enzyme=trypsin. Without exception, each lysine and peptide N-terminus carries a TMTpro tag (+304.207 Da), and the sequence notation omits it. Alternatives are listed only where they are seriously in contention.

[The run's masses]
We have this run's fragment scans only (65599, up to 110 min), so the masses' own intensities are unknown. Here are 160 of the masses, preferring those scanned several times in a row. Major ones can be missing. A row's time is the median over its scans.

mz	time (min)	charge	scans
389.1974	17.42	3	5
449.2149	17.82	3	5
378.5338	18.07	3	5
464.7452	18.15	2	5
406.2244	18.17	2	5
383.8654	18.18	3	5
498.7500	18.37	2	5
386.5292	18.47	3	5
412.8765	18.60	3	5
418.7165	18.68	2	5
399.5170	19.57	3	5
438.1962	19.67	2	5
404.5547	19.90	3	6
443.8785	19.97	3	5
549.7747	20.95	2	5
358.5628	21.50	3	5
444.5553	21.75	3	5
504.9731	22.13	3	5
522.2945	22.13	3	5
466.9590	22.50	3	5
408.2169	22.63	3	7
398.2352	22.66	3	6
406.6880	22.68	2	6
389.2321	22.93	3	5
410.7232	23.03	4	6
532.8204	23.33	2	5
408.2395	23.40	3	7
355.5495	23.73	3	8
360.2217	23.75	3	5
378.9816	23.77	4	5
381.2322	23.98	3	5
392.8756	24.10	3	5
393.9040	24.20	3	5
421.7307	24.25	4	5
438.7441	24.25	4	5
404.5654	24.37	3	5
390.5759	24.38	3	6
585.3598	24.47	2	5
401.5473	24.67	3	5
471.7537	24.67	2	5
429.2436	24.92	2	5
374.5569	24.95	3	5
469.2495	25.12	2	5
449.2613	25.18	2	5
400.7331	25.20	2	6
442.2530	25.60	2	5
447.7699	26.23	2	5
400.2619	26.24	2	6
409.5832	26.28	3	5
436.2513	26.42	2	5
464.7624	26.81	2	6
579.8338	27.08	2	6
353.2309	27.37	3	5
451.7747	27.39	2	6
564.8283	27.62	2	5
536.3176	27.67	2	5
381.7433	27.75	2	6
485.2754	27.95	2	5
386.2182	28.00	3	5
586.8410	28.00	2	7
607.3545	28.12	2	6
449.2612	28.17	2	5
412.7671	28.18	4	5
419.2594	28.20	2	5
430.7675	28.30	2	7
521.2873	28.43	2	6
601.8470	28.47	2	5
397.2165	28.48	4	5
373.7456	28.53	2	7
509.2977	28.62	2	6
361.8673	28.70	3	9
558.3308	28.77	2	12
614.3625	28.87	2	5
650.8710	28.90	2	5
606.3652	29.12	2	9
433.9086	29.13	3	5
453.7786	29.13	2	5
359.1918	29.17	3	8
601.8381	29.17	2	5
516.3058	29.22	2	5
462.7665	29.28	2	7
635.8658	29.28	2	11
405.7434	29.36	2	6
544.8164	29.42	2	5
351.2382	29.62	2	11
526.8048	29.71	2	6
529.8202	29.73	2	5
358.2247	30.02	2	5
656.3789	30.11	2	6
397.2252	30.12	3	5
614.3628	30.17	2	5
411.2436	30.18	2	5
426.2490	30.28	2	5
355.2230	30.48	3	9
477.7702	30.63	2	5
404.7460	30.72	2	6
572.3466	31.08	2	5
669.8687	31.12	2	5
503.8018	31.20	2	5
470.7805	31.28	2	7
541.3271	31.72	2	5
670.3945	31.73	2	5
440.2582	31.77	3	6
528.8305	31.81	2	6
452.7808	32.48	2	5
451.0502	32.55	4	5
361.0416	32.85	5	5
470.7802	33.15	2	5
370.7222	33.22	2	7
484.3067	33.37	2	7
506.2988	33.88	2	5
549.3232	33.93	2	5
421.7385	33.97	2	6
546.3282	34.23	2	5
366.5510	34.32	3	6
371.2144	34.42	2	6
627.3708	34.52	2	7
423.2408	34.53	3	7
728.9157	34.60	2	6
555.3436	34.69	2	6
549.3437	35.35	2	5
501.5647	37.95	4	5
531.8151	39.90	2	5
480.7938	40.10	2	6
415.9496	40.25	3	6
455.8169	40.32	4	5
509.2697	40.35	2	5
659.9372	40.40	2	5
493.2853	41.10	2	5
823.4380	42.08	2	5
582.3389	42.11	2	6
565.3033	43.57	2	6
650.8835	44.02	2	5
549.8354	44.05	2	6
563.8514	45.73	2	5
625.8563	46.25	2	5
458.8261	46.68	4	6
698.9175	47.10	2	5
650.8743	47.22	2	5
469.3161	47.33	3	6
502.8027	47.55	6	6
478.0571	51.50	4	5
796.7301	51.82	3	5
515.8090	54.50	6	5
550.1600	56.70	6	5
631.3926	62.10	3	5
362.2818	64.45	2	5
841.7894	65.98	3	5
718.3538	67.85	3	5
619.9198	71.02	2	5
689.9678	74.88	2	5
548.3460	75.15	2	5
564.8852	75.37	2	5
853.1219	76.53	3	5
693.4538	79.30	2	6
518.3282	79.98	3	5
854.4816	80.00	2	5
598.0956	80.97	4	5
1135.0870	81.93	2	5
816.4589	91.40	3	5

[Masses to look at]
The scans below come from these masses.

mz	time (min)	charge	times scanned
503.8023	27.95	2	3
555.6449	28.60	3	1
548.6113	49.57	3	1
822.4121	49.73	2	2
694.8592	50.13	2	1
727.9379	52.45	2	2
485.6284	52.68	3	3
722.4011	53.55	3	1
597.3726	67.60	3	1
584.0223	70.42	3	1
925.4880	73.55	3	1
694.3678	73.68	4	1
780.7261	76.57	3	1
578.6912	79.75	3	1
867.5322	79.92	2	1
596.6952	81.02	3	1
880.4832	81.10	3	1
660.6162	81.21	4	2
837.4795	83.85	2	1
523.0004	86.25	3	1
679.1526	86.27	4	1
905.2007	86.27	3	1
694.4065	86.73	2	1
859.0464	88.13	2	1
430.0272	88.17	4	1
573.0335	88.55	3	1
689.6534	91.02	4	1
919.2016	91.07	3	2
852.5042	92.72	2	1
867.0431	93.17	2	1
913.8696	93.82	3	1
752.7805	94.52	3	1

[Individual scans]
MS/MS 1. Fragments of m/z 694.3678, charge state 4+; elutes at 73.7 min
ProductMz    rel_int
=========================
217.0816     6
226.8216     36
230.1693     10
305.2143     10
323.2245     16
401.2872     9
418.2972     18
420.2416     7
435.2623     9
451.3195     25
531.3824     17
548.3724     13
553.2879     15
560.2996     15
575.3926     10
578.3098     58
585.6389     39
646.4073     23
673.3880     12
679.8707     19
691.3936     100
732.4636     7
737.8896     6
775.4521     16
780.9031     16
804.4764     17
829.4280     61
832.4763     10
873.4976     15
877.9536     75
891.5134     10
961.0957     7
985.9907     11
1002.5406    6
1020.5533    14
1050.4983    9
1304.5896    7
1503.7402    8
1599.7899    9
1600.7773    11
Proposed sequence: DGTLISEPPSDFQVDRFDK
Confidence: confident, 99%
Fragment ions:
- 451.3195: y1
- 435.2623: y4++
- 679.8707: y8++
- 780.9031: y10++
- 829.4280: y11++
- 553.2879: y11+++
- 877.9536: y12++
- 585.6389: y12+++
- 985.9907: y14++
- 420.2416: b1
- 578.3098: b3
- 691.3936: b4
- 804.4764: b5
- 891.5134: b6
- 1020.5533: b7
- 560.2996: b3-H2O
- 673.3880: b4-H2O
- 873.4976: b6-H2O
- 1002.5406: b7-H2O
- 217.0816: SE internal
- 305.2143: cleaved tag

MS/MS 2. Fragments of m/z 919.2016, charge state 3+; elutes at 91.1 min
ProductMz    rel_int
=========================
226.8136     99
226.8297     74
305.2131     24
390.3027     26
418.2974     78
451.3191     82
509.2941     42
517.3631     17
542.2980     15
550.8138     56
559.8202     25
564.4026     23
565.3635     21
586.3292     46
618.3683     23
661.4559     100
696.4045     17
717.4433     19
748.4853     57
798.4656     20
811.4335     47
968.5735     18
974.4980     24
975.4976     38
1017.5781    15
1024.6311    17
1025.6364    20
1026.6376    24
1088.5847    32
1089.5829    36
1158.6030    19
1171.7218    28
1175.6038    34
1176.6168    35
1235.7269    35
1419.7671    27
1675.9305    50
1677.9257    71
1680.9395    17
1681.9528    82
Proposed sequence: LVEASNVTAFLAPGIGISM[+15.9949]IK
Confidence: fairly confident, 90%
Fragment ions:
- 451.3191: y1
- 564.4026: y2
- 798.4656: y4
- 968.5735: y6
- 1235.7269: y9
- 618.3683: y9++
- 418.2974: b1
- 517.3631: b2
- 717.4433: b4
- 1017.5781: b7
- 390.3027: a1
- 305.2131: cleaved tag

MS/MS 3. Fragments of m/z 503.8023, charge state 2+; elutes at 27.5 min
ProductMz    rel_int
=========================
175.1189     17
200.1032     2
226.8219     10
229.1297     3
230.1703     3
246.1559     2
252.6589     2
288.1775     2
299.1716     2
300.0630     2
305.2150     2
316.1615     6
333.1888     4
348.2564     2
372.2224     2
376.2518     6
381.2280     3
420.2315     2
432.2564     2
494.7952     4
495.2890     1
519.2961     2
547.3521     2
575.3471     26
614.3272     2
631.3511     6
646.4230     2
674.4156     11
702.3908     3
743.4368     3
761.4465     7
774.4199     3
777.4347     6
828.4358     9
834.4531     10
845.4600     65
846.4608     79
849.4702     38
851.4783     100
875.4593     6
Proposed sequence: AQAVSAR
Confidence: fairly confident, 90%
Fragment ions:
- 175.1189: y1
- 246.1559: y2
- 333.1888: y3
- 432.2564: y4
- 631.3511: y6
- 376.2518: b1
- 575.3471: b3
- 674.4156: b4
- 761.4465: b5
- 229.1297: y2-NH3
- 316.1615: y3-NH3
- 614.3272: y6-NH3
- 743.4368: b5-H2O
- 348.2564: a1
- 547.3521: a3
- 646.4230: a4
- 494.7952: parent-H2O++
- 495.2890: parent-NH3++
- 299.1716: QAV internal
- 305.2150: cleaved tag

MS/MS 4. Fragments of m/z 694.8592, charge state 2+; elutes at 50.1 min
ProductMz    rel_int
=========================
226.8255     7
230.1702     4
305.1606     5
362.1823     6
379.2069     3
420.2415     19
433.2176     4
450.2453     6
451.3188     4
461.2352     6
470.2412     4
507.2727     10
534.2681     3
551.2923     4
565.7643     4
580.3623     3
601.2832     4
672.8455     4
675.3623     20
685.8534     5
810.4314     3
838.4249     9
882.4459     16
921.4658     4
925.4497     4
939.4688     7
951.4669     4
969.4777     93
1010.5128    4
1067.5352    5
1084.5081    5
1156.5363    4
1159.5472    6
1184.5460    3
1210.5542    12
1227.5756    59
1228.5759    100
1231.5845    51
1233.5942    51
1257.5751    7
Proposed sequence: DSPAYTAGFR
Confidence: confident, 99%
Fragment ions:
- 379.2069: y3
- 450.2453: y4
- 551.2923: y5
- 882.4459: y8
- 969.4777: y9
- 420.2415: b1
- 507.2727: b2
- 675.3623: b4
- 838.4249: b5
- 939.4688: b6
- 1010.5128: b7
- 1067.5352: b8
- 305.1606: y2-NH3
- 362.1823: y3-NH3
- 433.2176: y4-NH3
- 534.2681: y5-NH3
- 951.4669: y9-H2O
- 921.4658: b6-H2O
- 810.4314: a5
- 685.8534: parent-H2O++

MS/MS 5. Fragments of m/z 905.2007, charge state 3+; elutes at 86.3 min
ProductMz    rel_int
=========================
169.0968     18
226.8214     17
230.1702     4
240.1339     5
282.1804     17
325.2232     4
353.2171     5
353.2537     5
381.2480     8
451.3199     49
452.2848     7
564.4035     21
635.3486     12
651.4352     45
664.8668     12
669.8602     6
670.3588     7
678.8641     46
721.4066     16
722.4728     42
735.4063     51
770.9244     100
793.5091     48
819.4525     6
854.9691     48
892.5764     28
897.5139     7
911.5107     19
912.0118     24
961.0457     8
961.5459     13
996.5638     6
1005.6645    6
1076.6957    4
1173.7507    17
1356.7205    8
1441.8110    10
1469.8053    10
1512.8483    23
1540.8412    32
Proposed sequence: SRPYLFSNSLAPAIVAASIK
Confidence: tentative, 50%
Not ruled out: SRPYLFSNSLAPAIVAASLK (tentative, 50%)
The sequence fits with Ile and with Leu.
Fragment ions under the best match:
- 451.3199: y1
- 564.4035: y2
- 651.4352: y3
- 722.4728: y4
- 793.5091: y5
- 892.5764: y6
- 1005.6645: y7
- 1076.6957: y8
- 1173.7507: y9
- 635.3486: b8++
- 1356.7205: b9
- 678.8641: b9++
- 1469.8053: b10
- 735.4063: b10++
- 1540.8412: b11
- 770.9244: b11++
- 819.4525: b12++
- 854.9691: b13++
- 911.5107: b14++
- 961.0457: b15++
- 996.5638: b16++
- 669.8602: b9-H2O++
- 1441.8110: a10
- 1512.8483: a11
- 169.0968: AP internal
- 240.1339: APA internal
- 282.1804: LAP internal
- 353.2171: LAPA internal
- 381.2480: PAIV internal
- 452.2848: PAIVA internal
- 670.3588: b9-H2O++ iso1
- 912.0118: b14++ iso1
- 961.5459: b15++ iso1

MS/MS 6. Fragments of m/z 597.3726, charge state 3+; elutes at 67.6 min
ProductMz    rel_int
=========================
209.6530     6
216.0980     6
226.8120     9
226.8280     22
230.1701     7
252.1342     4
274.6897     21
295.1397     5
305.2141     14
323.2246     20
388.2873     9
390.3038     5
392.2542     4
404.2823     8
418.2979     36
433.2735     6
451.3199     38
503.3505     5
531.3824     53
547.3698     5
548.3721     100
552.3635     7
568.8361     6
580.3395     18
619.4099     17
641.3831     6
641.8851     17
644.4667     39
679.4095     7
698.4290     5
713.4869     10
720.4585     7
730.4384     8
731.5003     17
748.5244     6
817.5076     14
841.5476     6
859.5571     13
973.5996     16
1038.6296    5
Proposed sequence: LLISQNPTAPK
Confidence: confident, 99%
Fragment ions:
- 451.3199: y1
- 548.3721: y2
- 274.6897: y2++
- 619.4099: y3
- 720.4585: y4
- 817.5076: y5
- 418.2979: b1
- 531.3824: b2
- 644.4667: b3
- 731.5003: b4
- 859.5571: b5
- 973.5996: b6
- 713.4869: b4-H2O
- 841.5476: b5-H2O
- 390.3038: a1
- 216.0980: SQ internal
- 305.2141: cleaved tag

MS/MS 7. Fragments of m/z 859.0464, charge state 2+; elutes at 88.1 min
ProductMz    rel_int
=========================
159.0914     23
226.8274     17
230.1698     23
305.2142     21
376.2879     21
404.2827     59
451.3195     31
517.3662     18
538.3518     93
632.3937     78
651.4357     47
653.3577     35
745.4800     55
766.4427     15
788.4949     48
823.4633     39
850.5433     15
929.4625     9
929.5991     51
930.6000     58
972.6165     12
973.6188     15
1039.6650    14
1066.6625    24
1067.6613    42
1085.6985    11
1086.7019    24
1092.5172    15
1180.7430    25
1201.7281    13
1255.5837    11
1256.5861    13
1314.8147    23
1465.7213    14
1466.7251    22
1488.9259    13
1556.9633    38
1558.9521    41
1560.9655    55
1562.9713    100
Proposed sequence: VLDLIAHISK
Confidence: confident, 99%
Fragment ions:
- 451.3195: y1
- 538.3518: y2
- 651.4357: y3
- 788.4949: y4
- 972.6165: y6
- 1085.6985: y7
- 404.2827: b1
- 517.3662: b2
- 632.3937: b3
- 745.4800: b4
- 929.5991: b6
- 1066.6625: b7
- 376.2879: a1
- 305.2142: cleaved tag
- 930.6000: b6 iso1
Likely also present: YGQLGWTPLYYLNQHFDR (3+), giving b3 653.3577, b4 766.4427, b5 823.4633, y7 929.4625, y8 1092.5172, y9 1255.5837, y11 1465.7213

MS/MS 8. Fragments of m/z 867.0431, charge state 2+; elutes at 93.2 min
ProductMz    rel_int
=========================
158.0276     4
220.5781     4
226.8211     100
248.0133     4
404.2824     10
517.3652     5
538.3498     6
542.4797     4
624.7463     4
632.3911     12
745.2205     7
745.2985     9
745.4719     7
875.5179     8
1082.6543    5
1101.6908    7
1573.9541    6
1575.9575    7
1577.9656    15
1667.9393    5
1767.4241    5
Against scan 7, this peptide measures about 15.99 Da heavier. Shared peaks include scan 7's b1, b2, b3, b4 and y2. Shifted by that mass: that scan's b7 to 1082.6543, y7 to 1101.6908.
Proposed sequence: VLDLIAH[+15.9949]ISK
Confidence: leaning, 75%
Fragment ions:
- 538.3498: y2
- 875.5179: y5
- 1101.6908: y7
- 404.2824: b1
- 517.3652: b2
- 632.3911: b3
- 745.4719: b4
- 1082.6543: b7

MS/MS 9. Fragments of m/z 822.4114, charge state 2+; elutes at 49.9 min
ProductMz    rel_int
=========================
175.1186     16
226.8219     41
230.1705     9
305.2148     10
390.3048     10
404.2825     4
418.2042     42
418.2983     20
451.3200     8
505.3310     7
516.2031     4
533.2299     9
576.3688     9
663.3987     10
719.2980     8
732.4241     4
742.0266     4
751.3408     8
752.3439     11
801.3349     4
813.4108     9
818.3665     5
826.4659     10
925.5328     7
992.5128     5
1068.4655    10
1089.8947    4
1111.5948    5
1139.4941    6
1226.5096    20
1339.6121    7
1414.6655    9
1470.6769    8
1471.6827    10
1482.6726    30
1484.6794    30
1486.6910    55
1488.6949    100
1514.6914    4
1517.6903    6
Proposed sequence: LSASYVGEDNER
Confidence: confident, 99%
Fragment ions:
- 175.1186: y1
- 418.2042: y3
- 533.2299: y4
- 719.2980: y6
- 818.3665: y7
- 1068.4655: y9
- 1139.4941: y10
- 418.2983: b1
- 505.3310: b2
- 576.3688: b3
- 663.3987: b4
- 826.4659: b5
- 925.5328: b6
- 1111.5948: b8
- 516.2031: y4-NH3
- 801.3349: y7-NH3
- 390.3048: a1
- 813.4108: parent-H2O++
- 305.2148: cleaved tag

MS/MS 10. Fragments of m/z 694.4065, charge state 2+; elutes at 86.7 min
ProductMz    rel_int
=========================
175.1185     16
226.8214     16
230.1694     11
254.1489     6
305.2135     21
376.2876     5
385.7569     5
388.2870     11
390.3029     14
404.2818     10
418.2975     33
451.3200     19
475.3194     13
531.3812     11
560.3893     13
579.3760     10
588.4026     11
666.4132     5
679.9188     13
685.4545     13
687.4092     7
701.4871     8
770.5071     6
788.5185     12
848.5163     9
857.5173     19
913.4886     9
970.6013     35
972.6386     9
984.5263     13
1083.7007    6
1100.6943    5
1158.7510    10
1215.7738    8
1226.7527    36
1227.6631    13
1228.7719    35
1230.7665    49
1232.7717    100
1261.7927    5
Proposed sequence: VAPLYFAFR
Confidence: fairly confident, 90%
Fragment ions:
- 175.1185: y1
- 913.4886: y7
- 984.5263: y8
- 404.2818: b1
- 475.3194: b2
- 685.4545: b4
- 848.5163: b5
- 376.2876: a1
- 305.2135: cleaved tag
Likely also present: ILGISLAQLR (2+), giving b2 531.3812, b3 588.4026, y6 687.4092, b4 701.4871, b5 788.5185, y8 857.5173, y9 970.6013, b7 972.6386, b8 1100.6943

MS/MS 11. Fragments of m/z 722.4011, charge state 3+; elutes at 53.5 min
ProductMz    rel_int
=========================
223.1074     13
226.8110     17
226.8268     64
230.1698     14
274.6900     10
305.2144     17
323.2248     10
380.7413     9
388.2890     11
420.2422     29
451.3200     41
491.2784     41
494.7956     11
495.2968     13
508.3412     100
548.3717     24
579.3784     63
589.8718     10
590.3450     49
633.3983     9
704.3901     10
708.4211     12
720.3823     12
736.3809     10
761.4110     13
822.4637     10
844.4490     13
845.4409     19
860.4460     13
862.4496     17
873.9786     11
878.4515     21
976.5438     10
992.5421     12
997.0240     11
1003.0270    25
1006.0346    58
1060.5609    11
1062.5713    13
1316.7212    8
Proposed sequence: no reliable match

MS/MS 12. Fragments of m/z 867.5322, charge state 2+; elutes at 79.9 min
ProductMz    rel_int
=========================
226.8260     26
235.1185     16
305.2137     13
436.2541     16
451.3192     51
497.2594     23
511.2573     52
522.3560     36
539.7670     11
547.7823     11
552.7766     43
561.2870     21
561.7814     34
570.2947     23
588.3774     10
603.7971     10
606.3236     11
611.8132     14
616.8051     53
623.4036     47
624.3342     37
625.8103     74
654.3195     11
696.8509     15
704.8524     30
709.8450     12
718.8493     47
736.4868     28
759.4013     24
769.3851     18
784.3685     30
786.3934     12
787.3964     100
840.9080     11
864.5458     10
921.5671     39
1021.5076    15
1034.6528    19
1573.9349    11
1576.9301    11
Proposed sequence: TLMAIAAGLHK
Confidence: tentative, 60%
Fragment ions:
- 451.3192: y1
- 588.3774: y2
- 305.2137: cleaved tag

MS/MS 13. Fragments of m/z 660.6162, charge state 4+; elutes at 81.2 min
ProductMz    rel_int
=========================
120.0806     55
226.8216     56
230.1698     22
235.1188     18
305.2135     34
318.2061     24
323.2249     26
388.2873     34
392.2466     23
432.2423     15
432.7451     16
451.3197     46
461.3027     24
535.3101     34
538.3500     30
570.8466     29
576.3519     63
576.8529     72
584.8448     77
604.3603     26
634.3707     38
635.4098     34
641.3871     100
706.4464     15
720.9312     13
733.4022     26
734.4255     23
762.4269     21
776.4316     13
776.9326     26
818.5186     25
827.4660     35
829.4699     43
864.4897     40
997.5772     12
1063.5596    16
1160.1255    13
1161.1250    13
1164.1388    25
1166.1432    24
Proposed sequence: EAVETQTPIAVGFIEDPSK
Confidence: fairly confident, 90%
Fragment ions:
- 451.3197: y1
- 538.3500: y2
- 635.4098: y3
- 318.2061: y3++
- 604.3603: b3
- 733.4022: b4
- 1063.5596: b7
- 120.0806: immonium F
- 305.2135: cleaved tag

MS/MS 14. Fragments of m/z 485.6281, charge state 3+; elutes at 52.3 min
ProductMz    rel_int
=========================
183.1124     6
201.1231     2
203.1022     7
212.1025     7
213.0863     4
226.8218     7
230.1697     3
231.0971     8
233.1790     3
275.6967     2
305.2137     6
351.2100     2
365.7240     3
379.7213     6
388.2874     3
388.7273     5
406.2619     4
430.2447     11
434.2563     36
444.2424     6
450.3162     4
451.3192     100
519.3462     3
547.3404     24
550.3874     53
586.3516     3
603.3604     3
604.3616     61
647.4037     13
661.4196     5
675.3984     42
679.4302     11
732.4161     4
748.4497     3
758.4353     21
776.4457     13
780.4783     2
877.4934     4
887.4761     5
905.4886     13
Proposed sequence: ELGATEVK
Confidence: confident, 99%
Fragment ions:
- 451.3192: y1
- 550.3874: y2
- 275.6967: y2++
- 679.4302: y3
- 780.4783: y4
- 434.2563: b1
- 547.3404: b2
- 604.3616: b3
- 675.3984: b4
- 776.4457: b5
- 905.4886: b6
- 661.4196: y3-H2O
- 586.3516: b3-H2O
- 758.4353: b5-H2O
- 887.4761: b6-H2O
- 406.2619: a1
- 519.3462: a2
- 647.4037: a4
- 748.4497: a5
- 877.4934: a6
- 203.1022: TE-CO internal
- 213.0863: TE-H2O internal
- 231.0971: TE internal
- 305.2137: cleaved tag

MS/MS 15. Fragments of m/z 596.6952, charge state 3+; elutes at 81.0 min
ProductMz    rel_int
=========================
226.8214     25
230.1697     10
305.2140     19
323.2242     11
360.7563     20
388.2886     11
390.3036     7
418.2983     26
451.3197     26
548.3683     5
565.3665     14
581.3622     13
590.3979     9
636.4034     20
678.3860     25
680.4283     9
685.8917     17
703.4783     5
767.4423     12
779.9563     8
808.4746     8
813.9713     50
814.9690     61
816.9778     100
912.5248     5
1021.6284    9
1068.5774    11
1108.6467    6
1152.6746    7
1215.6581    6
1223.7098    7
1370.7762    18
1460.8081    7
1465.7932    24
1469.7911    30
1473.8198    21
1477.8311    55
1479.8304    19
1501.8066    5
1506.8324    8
Proposed sequence: LFAMATELRK
Confidence: confident, 99%
Fragment ions:
- 451.3197: y1
- 360.7563: y3++
- 1021.6284: y6
- 1152.6746: y7
- 1223.7098: y8
- 1370.7762: y9
- 685.8917: y9++
- 418.2983: b1
- 565.3665: b2
- 636.4034: b3
- 767.4423: b4
- 1068.5774: b7
- 590.3979: y2-NH3
- 703.4783: y3-NH3
- 390.3036: a1
- 305.2140: cleaved tag

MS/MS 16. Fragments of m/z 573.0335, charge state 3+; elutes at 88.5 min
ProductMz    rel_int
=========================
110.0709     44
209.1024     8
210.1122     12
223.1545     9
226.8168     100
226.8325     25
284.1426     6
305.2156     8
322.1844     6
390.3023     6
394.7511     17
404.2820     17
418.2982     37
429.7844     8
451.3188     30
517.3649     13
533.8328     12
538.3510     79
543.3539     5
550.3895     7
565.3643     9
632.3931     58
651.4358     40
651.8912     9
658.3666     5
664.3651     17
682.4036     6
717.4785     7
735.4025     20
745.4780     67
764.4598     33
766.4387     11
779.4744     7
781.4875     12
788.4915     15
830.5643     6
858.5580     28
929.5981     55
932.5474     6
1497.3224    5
Same neutral mass as scan 7, in a different charge state and at about the same time. Shared peaks include that scan's b2, b3, b4, b6, y1, y2, y3 and y4.
Proposed sequence: VLDLIAHISK
Confidence: confident, 99%
Fragment ions:
- 451.3188: y1
- 538.3510: y2
- 651.4358: y3
- 788.4915: y4
- 394.7511: y4++
- 543.3539: y7++
- 404.2820: b1
- 517.3649: b2
- 632.3931: b3
- 745.4780: b4
- 858.5580: b5
- 929.5981: b6
- 533.8328: b7++
- 717.4785: a4
- 830.5643: a5
- 209.1024: AH internal
- 322.1844: IAH internal
- 110.0709: immonium H
- 305.2156: cleaved tag

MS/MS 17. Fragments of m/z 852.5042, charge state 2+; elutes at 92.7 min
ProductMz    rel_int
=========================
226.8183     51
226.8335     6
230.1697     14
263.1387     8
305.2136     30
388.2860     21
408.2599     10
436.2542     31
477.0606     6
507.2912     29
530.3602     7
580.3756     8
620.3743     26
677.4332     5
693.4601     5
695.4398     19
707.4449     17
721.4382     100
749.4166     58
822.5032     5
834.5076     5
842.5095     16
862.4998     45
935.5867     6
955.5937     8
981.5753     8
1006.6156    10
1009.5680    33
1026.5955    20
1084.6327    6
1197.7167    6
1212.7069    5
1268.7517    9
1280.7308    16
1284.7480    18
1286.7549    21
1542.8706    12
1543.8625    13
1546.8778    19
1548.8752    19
Proposed sequence: MALELFKPF
Confidence: confident, 99%
Fragment ions:
- 263.1387: y2
- 695.4398: y3
- 842.5095: y4
- 955.5937: y5
- 1084.6327: y6
- 1197.7167: y7
- 1268.7517: y8
- 436.2542: b1
- 507.2912: b2
- 620.3743: b3
- 749.4166: b4
- 862.4998: b5
- 1009.5680: b6
- 721.4382: b7++
- 677.4332: y3-H2O
- 408.2599: a1
- 834.5076: a5
- 981.5753: a6
- 530.3602: KP internal
- 580.3756: FK internal
- 693.4601: LFK internal
- 822.5032: ELFK internal
- 305.2136: cleaved tag

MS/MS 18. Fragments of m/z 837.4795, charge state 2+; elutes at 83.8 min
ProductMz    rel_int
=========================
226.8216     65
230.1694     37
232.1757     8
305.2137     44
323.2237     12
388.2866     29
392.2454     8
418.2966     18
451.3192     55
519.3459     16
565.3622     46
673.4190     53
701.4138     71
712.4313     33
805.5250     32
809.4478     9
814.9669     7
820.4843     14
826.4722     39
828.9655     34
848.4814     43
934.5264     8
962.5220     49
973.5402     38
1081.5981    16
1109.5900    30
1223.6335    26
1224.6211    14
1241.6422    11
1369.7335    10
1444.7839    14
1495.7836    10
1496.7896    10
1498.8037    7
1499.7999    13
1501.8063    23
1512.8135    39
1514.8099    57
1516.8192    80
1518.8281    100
Proposed sequence: SD[-18.0106]VLFNFNK
Confidence: fairly confident, 85%
Fragment ions:
- 451.3192: y1
- 565.3622: y2
- 712.4313: y3
- 826.4722: y4
- 973.5402: y5
- 392.2454: b1
- 701.4138: b4
- 848.4814: b5
- 962.5220: b6
- 1109.5900: b7
- 1223.6335: b8
- 809.4478: y4-NH3
- 673.4190: a4
- 820.4843: a5
- 934.5264: a6
- 1081.5981: a7
- 828.9655: parent-NH3++
- 305.2137: cleaved tag

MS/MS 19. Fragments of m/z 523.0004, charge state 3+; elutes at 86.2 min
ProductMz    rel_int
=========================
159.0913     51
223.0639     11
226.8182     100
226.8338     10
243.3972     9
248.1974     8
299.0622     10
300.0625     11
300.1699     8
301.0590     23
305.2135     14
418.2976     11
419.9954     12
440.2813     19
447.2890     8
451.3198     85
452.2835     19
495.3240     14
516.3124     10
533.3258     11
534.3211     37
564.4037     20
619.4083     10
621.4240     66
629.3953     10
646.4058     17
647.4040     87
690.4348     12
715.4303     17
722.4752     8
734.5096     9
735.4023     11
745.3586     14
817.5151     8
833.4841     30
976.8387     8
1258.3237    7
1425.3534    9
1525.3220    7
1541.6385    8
Proposed sequence: AASLWLGLK
Confidence: confident, 99%
Fragment ions:
- 451.3198: y1
- 564.4037: y2
- 621.4240: y3
- 734.5096: y4
- 447.2890: b2
- 534.3211: b3
- 647.4040: b4
- 833.4841: b5
- 452.2835: y5-NH3++
- 516.3124: b3-H2O
- 629.3953: b4-H2O
- 619.4083: a4
- 300.1699: LW internal
- 159.0913: immonium W
- 305.2135: cleaved tag

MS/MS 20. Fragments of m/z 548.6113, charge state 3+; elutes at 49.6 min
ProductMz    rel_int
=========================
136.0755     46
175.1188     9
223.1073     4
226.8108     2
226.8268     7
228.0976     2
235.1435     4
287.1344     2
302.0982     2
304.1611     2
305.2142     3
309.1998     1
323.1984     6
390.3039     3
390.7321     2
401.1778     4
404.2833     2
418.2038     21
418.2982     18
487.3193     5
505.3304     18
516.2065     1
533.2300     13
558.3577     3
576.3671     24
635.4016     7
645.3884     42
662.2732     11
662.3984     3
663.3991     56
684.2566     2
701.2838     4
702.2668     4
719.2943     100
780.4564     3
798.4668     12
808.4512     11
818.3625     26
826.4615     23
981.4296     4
Same neutral mass as scan 9, in a different charge state and at about the same time. Shared peaks include scan 9's b3, b4, b5, y1, y3, y4, y6 and y7.
Proposed sequence: LSASYVGEDNER
Confidence: confident, 99%
Fragment ions:
- 175.1188: y1
- 304.1611: y2
- 418.2038: y3
- 533.2300: y4
- 662.2732: y5
- 719.2943: y6
- 818.3625: y7
- 981.4296: y8
- 418.2982: b1
- 505.3304: b2
- 576.3671: b3
- 663.3991: b4
- 826.4615: b5
- 287.1344: y2-NH3
- 401.1778: y3-NH3
- 516.2065: y4-NH3
- 701.2838: y6-H2O
- 702.2668: y6-NH3
- 487.3193: b2-H2O
- 558.3577: b3-H2O
- 645.3884: b4-H2O
- 808.4512: b5-H2O
- 390.3039: a1
- 635.4016: a4
- 798.4668: a5
- 302.0982: GED internal
- 136.0755: immonium Y
- 305.2142: cleaved tag

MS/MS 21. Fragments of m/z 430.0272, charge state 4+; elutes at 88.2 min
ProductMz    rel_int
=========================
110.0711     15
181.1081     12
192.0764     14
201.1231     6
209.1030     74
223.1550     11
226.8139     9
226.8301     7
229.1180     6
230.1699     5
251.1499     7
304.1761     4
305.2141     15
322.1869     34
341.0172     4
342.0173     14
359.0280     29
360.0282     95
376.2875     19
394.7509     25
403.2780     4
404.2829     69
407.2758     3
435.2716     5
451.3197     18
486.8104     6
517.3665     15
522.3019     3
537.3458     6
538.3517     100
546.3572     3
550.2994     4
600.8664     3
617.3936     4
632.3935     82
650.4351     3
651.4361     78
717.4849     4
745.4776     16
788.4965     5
Same neutral mass as scan 16, in a different charge state and at about the same time. Recurring here: that scan's b2, b3, b4, y1, y2, y3, y4 and y4++.
Proposed sequence: VLDLIAHISK
Confidence: confident, 99%
Fragment ions:
- 451.3197: y1
- 538.3517: y2
- 651.4361: y3
- 788.4965: y4
- 394.7509: y4++
- 486.8104: y6++
- 600.8664: y8++
- 404.2829: b1
- 517.3665: b2
- 632.3935: b3
- 745.4776: b4
- 376.2875: a1
- 717.4849: a4
- 181.1081: AH-CO internal
- 201.1231: IS internal
- 209.1030: AH internal
- 223.1550: HI-CO internal
- 229.1180: LD internal
- 251.1499: HI internal
- 322.1869: IAH internal
- 435.2716: LIAH internal
- 110.0711: immonium H
- 305.2141: cleaved tag

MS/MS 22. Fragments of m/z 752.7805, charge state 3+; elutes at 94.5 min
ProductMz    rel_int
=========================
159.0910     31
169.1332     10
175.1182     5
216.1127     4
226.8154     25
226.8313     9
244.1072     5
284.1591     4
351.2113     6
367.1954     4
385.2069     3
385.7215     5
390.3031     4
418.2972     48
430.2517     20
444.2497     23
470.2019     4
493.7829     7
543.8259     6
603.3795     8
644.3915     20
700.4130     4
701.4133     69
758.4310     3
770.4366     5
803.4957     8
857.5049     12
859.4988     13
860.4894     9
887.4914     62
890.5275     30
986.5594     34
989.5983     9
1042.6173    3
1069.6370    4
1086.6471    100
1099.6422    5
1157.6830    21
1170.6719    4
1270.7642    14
Proposed sequence: LPEGWVIAPVSTVTTLIR
Confidence: confident, 99%
Fragment ions:
- 175.1182: y1
- 603.3795: y5
- 803.4957: y7
- 890.5275: y8
- 989.5983: y9
- 1086.6471: y10
- 543.8259: y10++
- 1157.6830: y11
- 1270.7642: y12
- 418.2972: b1
- 644.3915: b3
- 701.4133: b4
- 887.4914: b5
- 986.5594: b6
- 1099.6422: b7
- 1170.6719: b8
- 390.3031: a1
- 859.4988: a5
- 216.1127: GW-CO internal
- 244.1072: GW internal
- 284.1591: PVS internal
- 385.2069: PVST internal
- 470.2019: PEGW internal
- 159.0910: immonium W

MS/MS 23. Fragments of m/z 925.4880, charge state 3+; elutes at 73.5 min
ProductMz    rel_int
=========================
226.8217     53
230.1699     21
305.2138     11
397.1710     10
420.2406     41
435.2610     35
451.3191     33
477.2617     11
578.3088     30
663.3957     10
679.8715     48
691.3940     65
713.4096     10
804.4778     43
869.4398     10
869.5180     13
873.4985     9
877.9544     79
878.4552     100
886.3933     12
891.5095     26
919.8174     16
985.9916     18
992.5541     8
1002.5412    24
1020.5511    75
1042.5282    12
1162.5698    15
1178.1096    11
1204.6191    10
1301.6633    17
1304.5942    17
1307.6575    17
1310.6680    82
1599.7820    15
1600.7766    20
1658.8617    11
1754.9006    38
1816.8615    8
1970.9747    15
Same neutral mass as scan 1, at another charge and at about the same time. The peaks in common include that scan's b5, b6, b7, y1, y4++, y8++, y12++ and y14++.
Proposed sequence: DGTLISEPPSDFQVDRFDK
Confidence: confident, 99%
Fragment ions:
- 451.3191: y1
- 713.4096: y3
- 869.5180: y4
- 435.2610: y4++
- 679.8715: y8++
- 1754.9006: y12
- 877.9544: y12++
- 1970.9747: y14
- 985.9916: y14++
- 1042.5282: y15++
- 1178.1096: y18++
- 420.2406: b1
- 477.2617: b2
- 578.3088: b3
- 691.3940: b4
- 804.4778: b5
- 891.5095: b6
- 1020.5511: b7
- 1162.5698: b18++
- 869.4398: y12-NH3++
- 873.4985: b6-H2O
- 1002.5412: b7-H2O
- 663.3957: a4
- 992.5541: a7
- 919.8174: parent-NH3+++
- 397.1710: PPSD internal
- 305.2138: cleaved tag
- 878.4552: y12++ iso1

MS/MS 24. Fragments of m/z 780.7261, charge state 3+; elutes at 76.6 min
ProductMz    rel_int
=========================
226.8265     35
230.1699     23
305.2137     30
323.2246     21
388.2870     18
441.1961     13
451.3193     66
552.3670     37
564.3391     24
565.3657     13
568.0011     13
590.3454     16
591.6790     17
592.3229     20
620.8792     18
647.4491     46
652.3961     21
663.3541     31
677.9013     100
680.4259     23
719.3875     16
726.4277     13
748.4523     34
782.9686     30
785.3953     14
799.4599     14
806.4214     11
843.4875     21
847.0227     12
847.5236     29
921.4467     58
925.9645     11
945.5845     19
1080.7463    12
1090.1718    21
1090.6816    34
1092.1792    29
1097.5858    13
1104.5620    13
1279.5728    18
Proposed sequence: GLDESDWDGFAYQTK
Confidence: confident, 99%
Fragment ions:
- 451.3193: y1
- 552.3670: y2
- 680.4259: y3
- 843.4875: y4
- 590.3454: b3
- 719.3875: b4
- 806.4214: b5
- 921.4467: b6
- 1279.5728: b9
- 305.2137: cleaved tag

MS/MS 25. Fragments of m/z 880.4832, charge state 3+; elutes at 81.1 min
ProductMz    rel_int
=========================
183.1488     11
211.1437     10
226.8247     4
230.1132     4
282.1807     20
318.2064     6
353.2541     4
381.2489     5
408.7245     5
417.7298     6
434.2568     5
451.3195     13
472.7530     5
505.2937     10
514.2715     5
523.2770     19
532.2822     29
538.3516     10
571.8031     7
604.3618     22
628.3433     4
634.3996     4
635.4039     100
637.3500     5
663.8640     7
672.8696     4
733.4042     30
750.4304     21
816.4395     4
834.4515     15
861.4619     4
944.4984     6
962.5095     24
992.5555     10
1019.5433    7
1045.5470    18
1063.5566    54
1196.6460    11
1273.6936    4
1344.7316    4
The same neutral mass as scan 13, at another charge and at about the same time. The peaks in common include scan 13's b3, b4, b7, y1, y2, y3 and y3++.
Proposed sequence: EAVETQTPIAVGFIEDPSK
Confidence: confident, 99%
Fragment ions:
- 451.3195: y1
- 538.3516: y2
- 635.4039: y3
- 318.2064: y3++
- 750.4304: y4
- 992.5555: y6
- 1196.6460: y8
- 434.2568: b1
- 505.2937: b2
- 604.3618: b3
- 733.4042: b4
- 834.4515: b5
- 962.5095: b6
- 1063.5566: b7
- 1273.6936: b9
- 1344.7316: b10
- 861.4619: y5-H2O
- 816.4395: b5-H2O
- 944.4984: b6-H2O
- 1045.5470: b7-H2O
- 183.1488: PI-CO internal
- 211.1437: PI internal
- 230.1132: TQ internal
- 282.1807: PIA internal
- 381.2489: PIAV internal

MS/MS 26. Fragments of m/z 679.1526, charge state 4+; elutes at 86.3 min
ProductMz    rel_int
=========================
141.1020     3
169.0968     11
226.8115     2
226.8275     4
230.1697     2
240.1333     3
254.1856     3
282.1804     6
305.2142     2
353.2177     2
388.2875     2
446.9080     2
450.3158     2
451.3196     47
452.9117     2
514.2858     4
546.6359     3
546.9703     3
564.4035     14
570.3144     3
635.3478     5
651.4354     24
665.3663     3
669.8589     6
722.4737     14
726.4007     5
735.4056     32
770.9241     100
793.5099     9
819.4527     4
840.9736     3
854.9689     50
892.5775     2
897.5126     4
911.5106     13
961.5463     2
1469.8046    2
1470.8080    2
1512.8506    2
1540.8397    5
Proposed sequence: SRPYLFSNSLAPAIVAASIK
Confidence: tentative, 50%
Not ruled out: SRPYLFSNSLAPAIVAASLK (tentative, 50%)
The sequence fits with Ile and with Leu.
Fragment ions under the best match:
- 451.3196: y1
- 564.4035: y2
- 651.4354: y3
- 722.4737: y4
- 793.5099: y5
- 892.5775: y6
- 635.3478: b8++
- 1469.8046: b10
- 735.4056: b10++
- 1540.8397: b11
- 770.9241: b11++
- 819.4527: b12++
- 854.9689: b13++
- 911.5106: b14++
- 669.8589: b9-H2O++
- 726.4007: b10-H2O++
- 1512.8506: a11
- 141.1020: AP-CO internal
- 169.0968: AP internal
- 240.1333: APA internal
- 282.1804: LAP internal
- 353.2177: LAPA internal
- 305.2142: cleaved tag
- 1470.8080: b10 iso1

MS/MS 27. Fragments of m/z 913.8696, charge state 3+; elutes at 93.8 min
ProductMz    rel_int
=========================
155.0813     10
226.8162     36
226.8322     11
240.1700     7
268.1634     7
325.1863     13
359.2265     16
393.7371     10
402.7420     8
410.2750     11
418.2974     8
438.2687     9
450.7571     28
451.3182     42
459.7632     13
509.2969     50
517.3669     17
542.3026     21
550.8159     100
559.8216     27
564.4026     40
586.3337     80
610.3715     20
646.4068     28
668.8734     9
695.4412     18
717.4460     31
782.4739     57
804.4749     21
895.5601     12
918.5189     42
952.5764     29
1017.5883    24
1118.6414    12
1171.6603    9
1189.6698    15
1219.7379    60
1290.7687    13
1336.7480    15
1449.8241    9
Against scan 2, the neutral mass is about 16.00 Da lighter. Recurring here: that scan's b1, b2, b4, b7, y1 and y2. Shifted by that mass, divided by the ion's charge: that scan's y4 to 782.4739, y6 to 952.5764, y9 to 1219.7379, y9++ to 610.3715.
Proposed sequence: LVEASNVTAFLAPGIGISMIK
Confidence: confident, 99%
Fragment ions:
- 451.3182: y1
- 564.4026: y2
- 695.4412: y3
- 782.4739: y4
- 895.5601: y5
- 952.5764: y6
- 1219.7379: y9
- 610.3715: y9++
- 1290.7687: y10
- 418.2974: b1
- 517.3669: b2
- 646.4068: b3
- 717.4460: b4
- 804.4749: b5
- 918.5189: b6
- 1017.5883: b7
- 1118.6414: b8
- 1189.6698: b9
- 1336.7480: b10
- 1449.8241: b11
- 1171.6603: b9-H2O
- 155.0813: PG internal
- 268.1634: PGI internal
- 325.1863: PGIG internal
- 438.2687: PGIGI internal

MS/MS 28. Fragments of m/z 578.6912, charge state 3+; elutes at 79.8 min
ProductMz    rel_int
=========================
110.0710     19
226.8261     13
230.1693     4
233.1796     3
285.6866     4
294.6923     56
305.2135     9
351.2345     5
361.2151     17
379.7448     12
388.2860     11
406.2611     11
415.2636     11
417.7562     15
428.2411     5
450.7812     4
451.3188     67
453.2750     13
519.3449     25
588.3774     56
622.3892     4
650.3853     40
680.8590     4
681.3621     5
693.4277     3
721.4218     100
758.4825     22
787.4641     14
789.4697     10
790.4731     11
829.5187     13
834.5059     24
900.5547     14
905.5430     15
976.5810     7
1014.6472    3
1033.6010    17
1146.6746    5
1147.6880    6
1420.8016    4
Proposed sequence: TLMAIAAGLHK
Confidence: confident, 99%
Fragment ions:
- 451.3188: y1
- 588.3774: y2
- 294.6923: y2++
- 351.2345: y3++
- 758.4825: y4
- 379.7448: y4++
- 829.5187: y5
- 415.2636: y5++
- 900.5547: y6
- 450.7812: y6++
- 406.2611: b1
- 519.3449: b2
- 650.3853: b3
- 721.4218: b4
- 834.5059: b5
- 905.5430: b6
- 976.5810: b7
- 1033.6010: b8
- 1146.6746: b9
- 622.3892: a3
- 693.4277: a4
- 110.0710: immonium H
- 305.2135: cleaved tag
- 1147.6880: b9 iso1

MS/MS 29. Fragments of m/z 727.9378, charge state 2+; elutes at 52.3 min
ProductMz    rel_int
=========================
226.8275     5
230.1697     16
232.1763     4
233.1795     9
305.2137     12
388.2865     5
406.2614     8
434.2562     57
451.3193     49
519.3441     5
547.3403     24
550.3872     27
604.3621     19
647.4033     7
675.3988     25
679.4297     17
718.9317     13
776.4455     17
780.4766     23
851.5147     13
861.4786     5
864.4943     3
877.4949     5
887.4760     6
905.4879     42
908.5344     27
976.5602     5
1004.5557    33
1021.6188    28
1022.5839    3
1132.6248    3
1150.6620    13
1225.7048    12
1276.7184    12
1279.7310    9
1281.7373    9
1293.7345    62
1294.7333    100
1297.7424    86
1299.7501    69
The same neutral mass as scan 14, in a different charge state and at about the same time. Recurring here: scan 14's b3, b4, b5, b6, y1, y2, y3 and y4.
Proposed sequence: ELGATEVK
Confidence: confident, 99%
Fragment ions:
- 451.3193: y1
- 550.3872: y2
- 679.4297: y3
- 780.4766: y4
- 851.5147: y5
- 908.5344: y6
- 1021.6188: y7
- 434.2562: b1
- 547.3403: b2
- 604.3621: b3
- 675.3988: b4
- 776.4455: b5
- 905.4879: b6
- 1004.5557: b7
- 887.4760: b6-H2O
- 406.2614: a1
- 519.3441: a2
- 647.4033: a4
- 877.4949: a6
- 976.5602: a7
- 718.9317: parent-H2O++
- 305.2137: cleaved tag

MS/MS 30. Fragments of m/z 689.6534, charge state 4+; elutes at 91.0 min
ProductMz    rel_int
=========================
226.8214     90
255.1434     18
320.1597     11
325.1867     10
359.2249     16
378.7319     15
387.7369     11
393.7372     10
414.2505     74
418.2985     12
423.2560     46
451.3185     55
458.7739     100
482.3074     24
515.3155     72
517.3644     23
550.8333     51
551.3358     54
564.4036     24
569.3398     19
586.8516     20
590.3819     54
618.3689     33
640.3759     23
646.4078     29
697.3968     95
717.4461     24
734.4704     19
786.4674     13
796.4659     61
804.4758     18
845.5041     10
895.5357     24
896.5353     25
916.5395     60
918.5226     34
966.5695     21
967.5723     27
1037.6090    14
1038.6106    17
Same neutral mass as scan 2, in a different charge state and at about the same time. Recurring here: scan 2's b1, b2, b4, y1, y2 and y9++.
Proposed sequence: LVEASNVTAFLAPGIGISM[+15.9949]IK
Confidence: fairly confident, 90%
Fragment ions:
- 451.3185: y1
- 564.4036: y2
- 618.3689: y9++
- 418.2985: b1
- 517.3644: b2
- 646.4078: b3
- 717.4461: b4
- 804.4758: b5
- 918.5226: b6
- 734.4704: y4-CH4SO
- 786.4674: b5-H2O
- 320.1597: TAF internal
- 325.1867: PGIG internal
Likely also present: ALTPSAALAAVVGASPLPR (3+), giving y4 482.3074, y5 569.3398, b3 590.3819, y6 640.3759, y7 697.3968, y8 796.4659, b6 845.5041, y9 895.5357, b7 916.5395, y10 966.5695, y11 1037.6090

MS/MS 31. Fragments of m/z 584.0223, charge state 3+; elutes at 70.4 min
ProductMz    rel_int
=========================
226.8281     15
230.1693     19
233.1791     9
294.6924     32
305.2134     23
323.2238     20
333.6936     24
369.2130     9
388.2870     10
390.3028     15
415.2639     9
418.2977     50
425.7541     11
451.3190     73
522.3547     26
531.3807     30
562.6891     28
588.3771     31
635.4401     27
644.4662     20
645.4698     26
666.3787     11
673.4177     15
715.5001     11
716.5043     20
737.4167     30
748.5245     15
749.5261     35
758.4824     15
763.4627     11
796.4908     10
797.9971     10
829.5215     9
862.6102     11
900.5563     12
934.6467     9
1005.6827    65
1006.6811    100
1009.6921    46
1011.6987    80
Against scan 28, this peptide measures about 15.99 Da heavier. Shared peaks include scan 28's y1, y2, y2++, y4, y5, y5++ and y6. Shifted by that mass: that scan's b3 to 666.3787, b4 to 737.4167.
Proposed sequence: TLM[+15.9949]AIAAGLHK
Confidence: confident, 98%
Fragment ions:
- 451.3190: y1
- 588.3771: y2
- 294.6924: y2++
- 758.4824: y4
- 829.5215: y5
- 415.2639: y5++
- 900.5563: y6
- 666.3787: b3
- 737.4167: b4
- 673.4177: b4-CH4SO
- 562.6891: parent-CH4SO+++
- 305.2134: cleaved tag

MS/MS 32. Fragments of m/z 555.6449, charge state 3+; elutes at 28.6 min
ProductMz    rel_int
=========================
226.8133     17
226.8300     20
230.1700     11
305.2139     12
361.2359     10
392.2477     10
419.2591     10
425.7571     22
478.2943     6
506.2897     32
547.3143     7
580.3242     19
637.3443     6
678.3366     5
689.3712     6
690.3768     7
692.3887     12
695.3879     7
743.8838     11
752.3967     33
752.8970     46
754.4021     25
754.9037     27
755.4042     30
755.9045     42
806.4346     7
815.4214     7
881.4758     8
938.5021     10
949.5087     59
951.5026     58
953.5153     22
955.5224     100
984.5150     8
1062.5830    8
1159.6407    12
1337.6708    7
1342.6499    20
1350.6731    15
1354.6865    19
Proposed sequence: SNPPDEKNR
Confidence: confident, 99%
Fragment ions:
- 361.2359: y3++
- 425.7571: y4++
- 1062.5830: y6
- 1159.6407: y7
- 580.3242: y7++
- 637.3443: y8++
- 392.2477: b1
- 506.2897: b2
- 815.4214: b5
- 478.2943: a2
- 305.2139: cleaved tag

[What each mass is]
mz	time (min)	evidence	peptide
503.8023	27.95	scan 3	AQAVSAR
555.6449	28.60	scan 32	SNPPDEKNR
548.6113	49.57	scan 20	LSASYVGEDNER
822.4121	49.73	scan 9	LSASYVGEDNER
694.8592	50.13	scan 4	DSPAYTAGFR
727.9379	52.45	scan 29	ELGATEVK
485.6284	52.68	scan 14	ELGATEVK
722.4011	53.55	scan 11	unknown
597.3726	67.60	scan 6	LLISQNPTAPK
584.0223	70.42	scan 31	TLM[+15.9949]AIAAGLHK
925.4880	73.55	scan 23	DGTLISEPPSDFQVDRFDK
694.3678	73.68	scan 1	DGTLISEPPSDFQVDRFDK
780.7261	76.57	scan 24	GLDESDWDGFAYQTK
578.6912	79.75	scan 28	TLMAIAAGLHK
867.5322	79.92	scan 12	TLMAIAAGLHK (uncertain)
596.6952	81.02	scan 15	LFAMATELRK
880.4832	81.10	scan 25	EAVETQTPIAVGFIEDPSK
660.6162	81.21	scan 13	EAVETQTPIAVGFIEDPSK
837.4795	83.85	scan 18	SD[-18.0106]VLFNFNK
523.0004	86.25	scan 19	AASLWLGLK
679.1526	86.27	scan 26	SRPYLFSNSLAPAIVAASIK (I or L uncertain)
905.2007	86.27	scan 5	SRPYLFSNSLAPAIVAASIK (I or L uncertain)
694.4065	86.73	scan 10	VAPLYFAFR
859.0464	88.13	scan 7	VLDLIAHISK
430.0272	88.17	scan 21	VLDLIAHISK
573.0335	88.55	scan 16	VLDLIAHISK
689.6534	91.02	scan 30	LVEASNVTAFLAPGIGISM[+15.9949]IK
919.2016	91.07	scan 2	LVEASNVTAFLAPGIGISM[+15.9949]IK
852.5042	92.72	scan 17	MALELFKPF
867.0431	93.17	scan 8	VLDLIAH[+15.9949]ISK (uncertain)
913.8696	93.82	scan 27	LVEASNVTAFLAPGIGISMIK
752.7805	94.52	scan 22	LPEGWVIAPVSTVTTLIR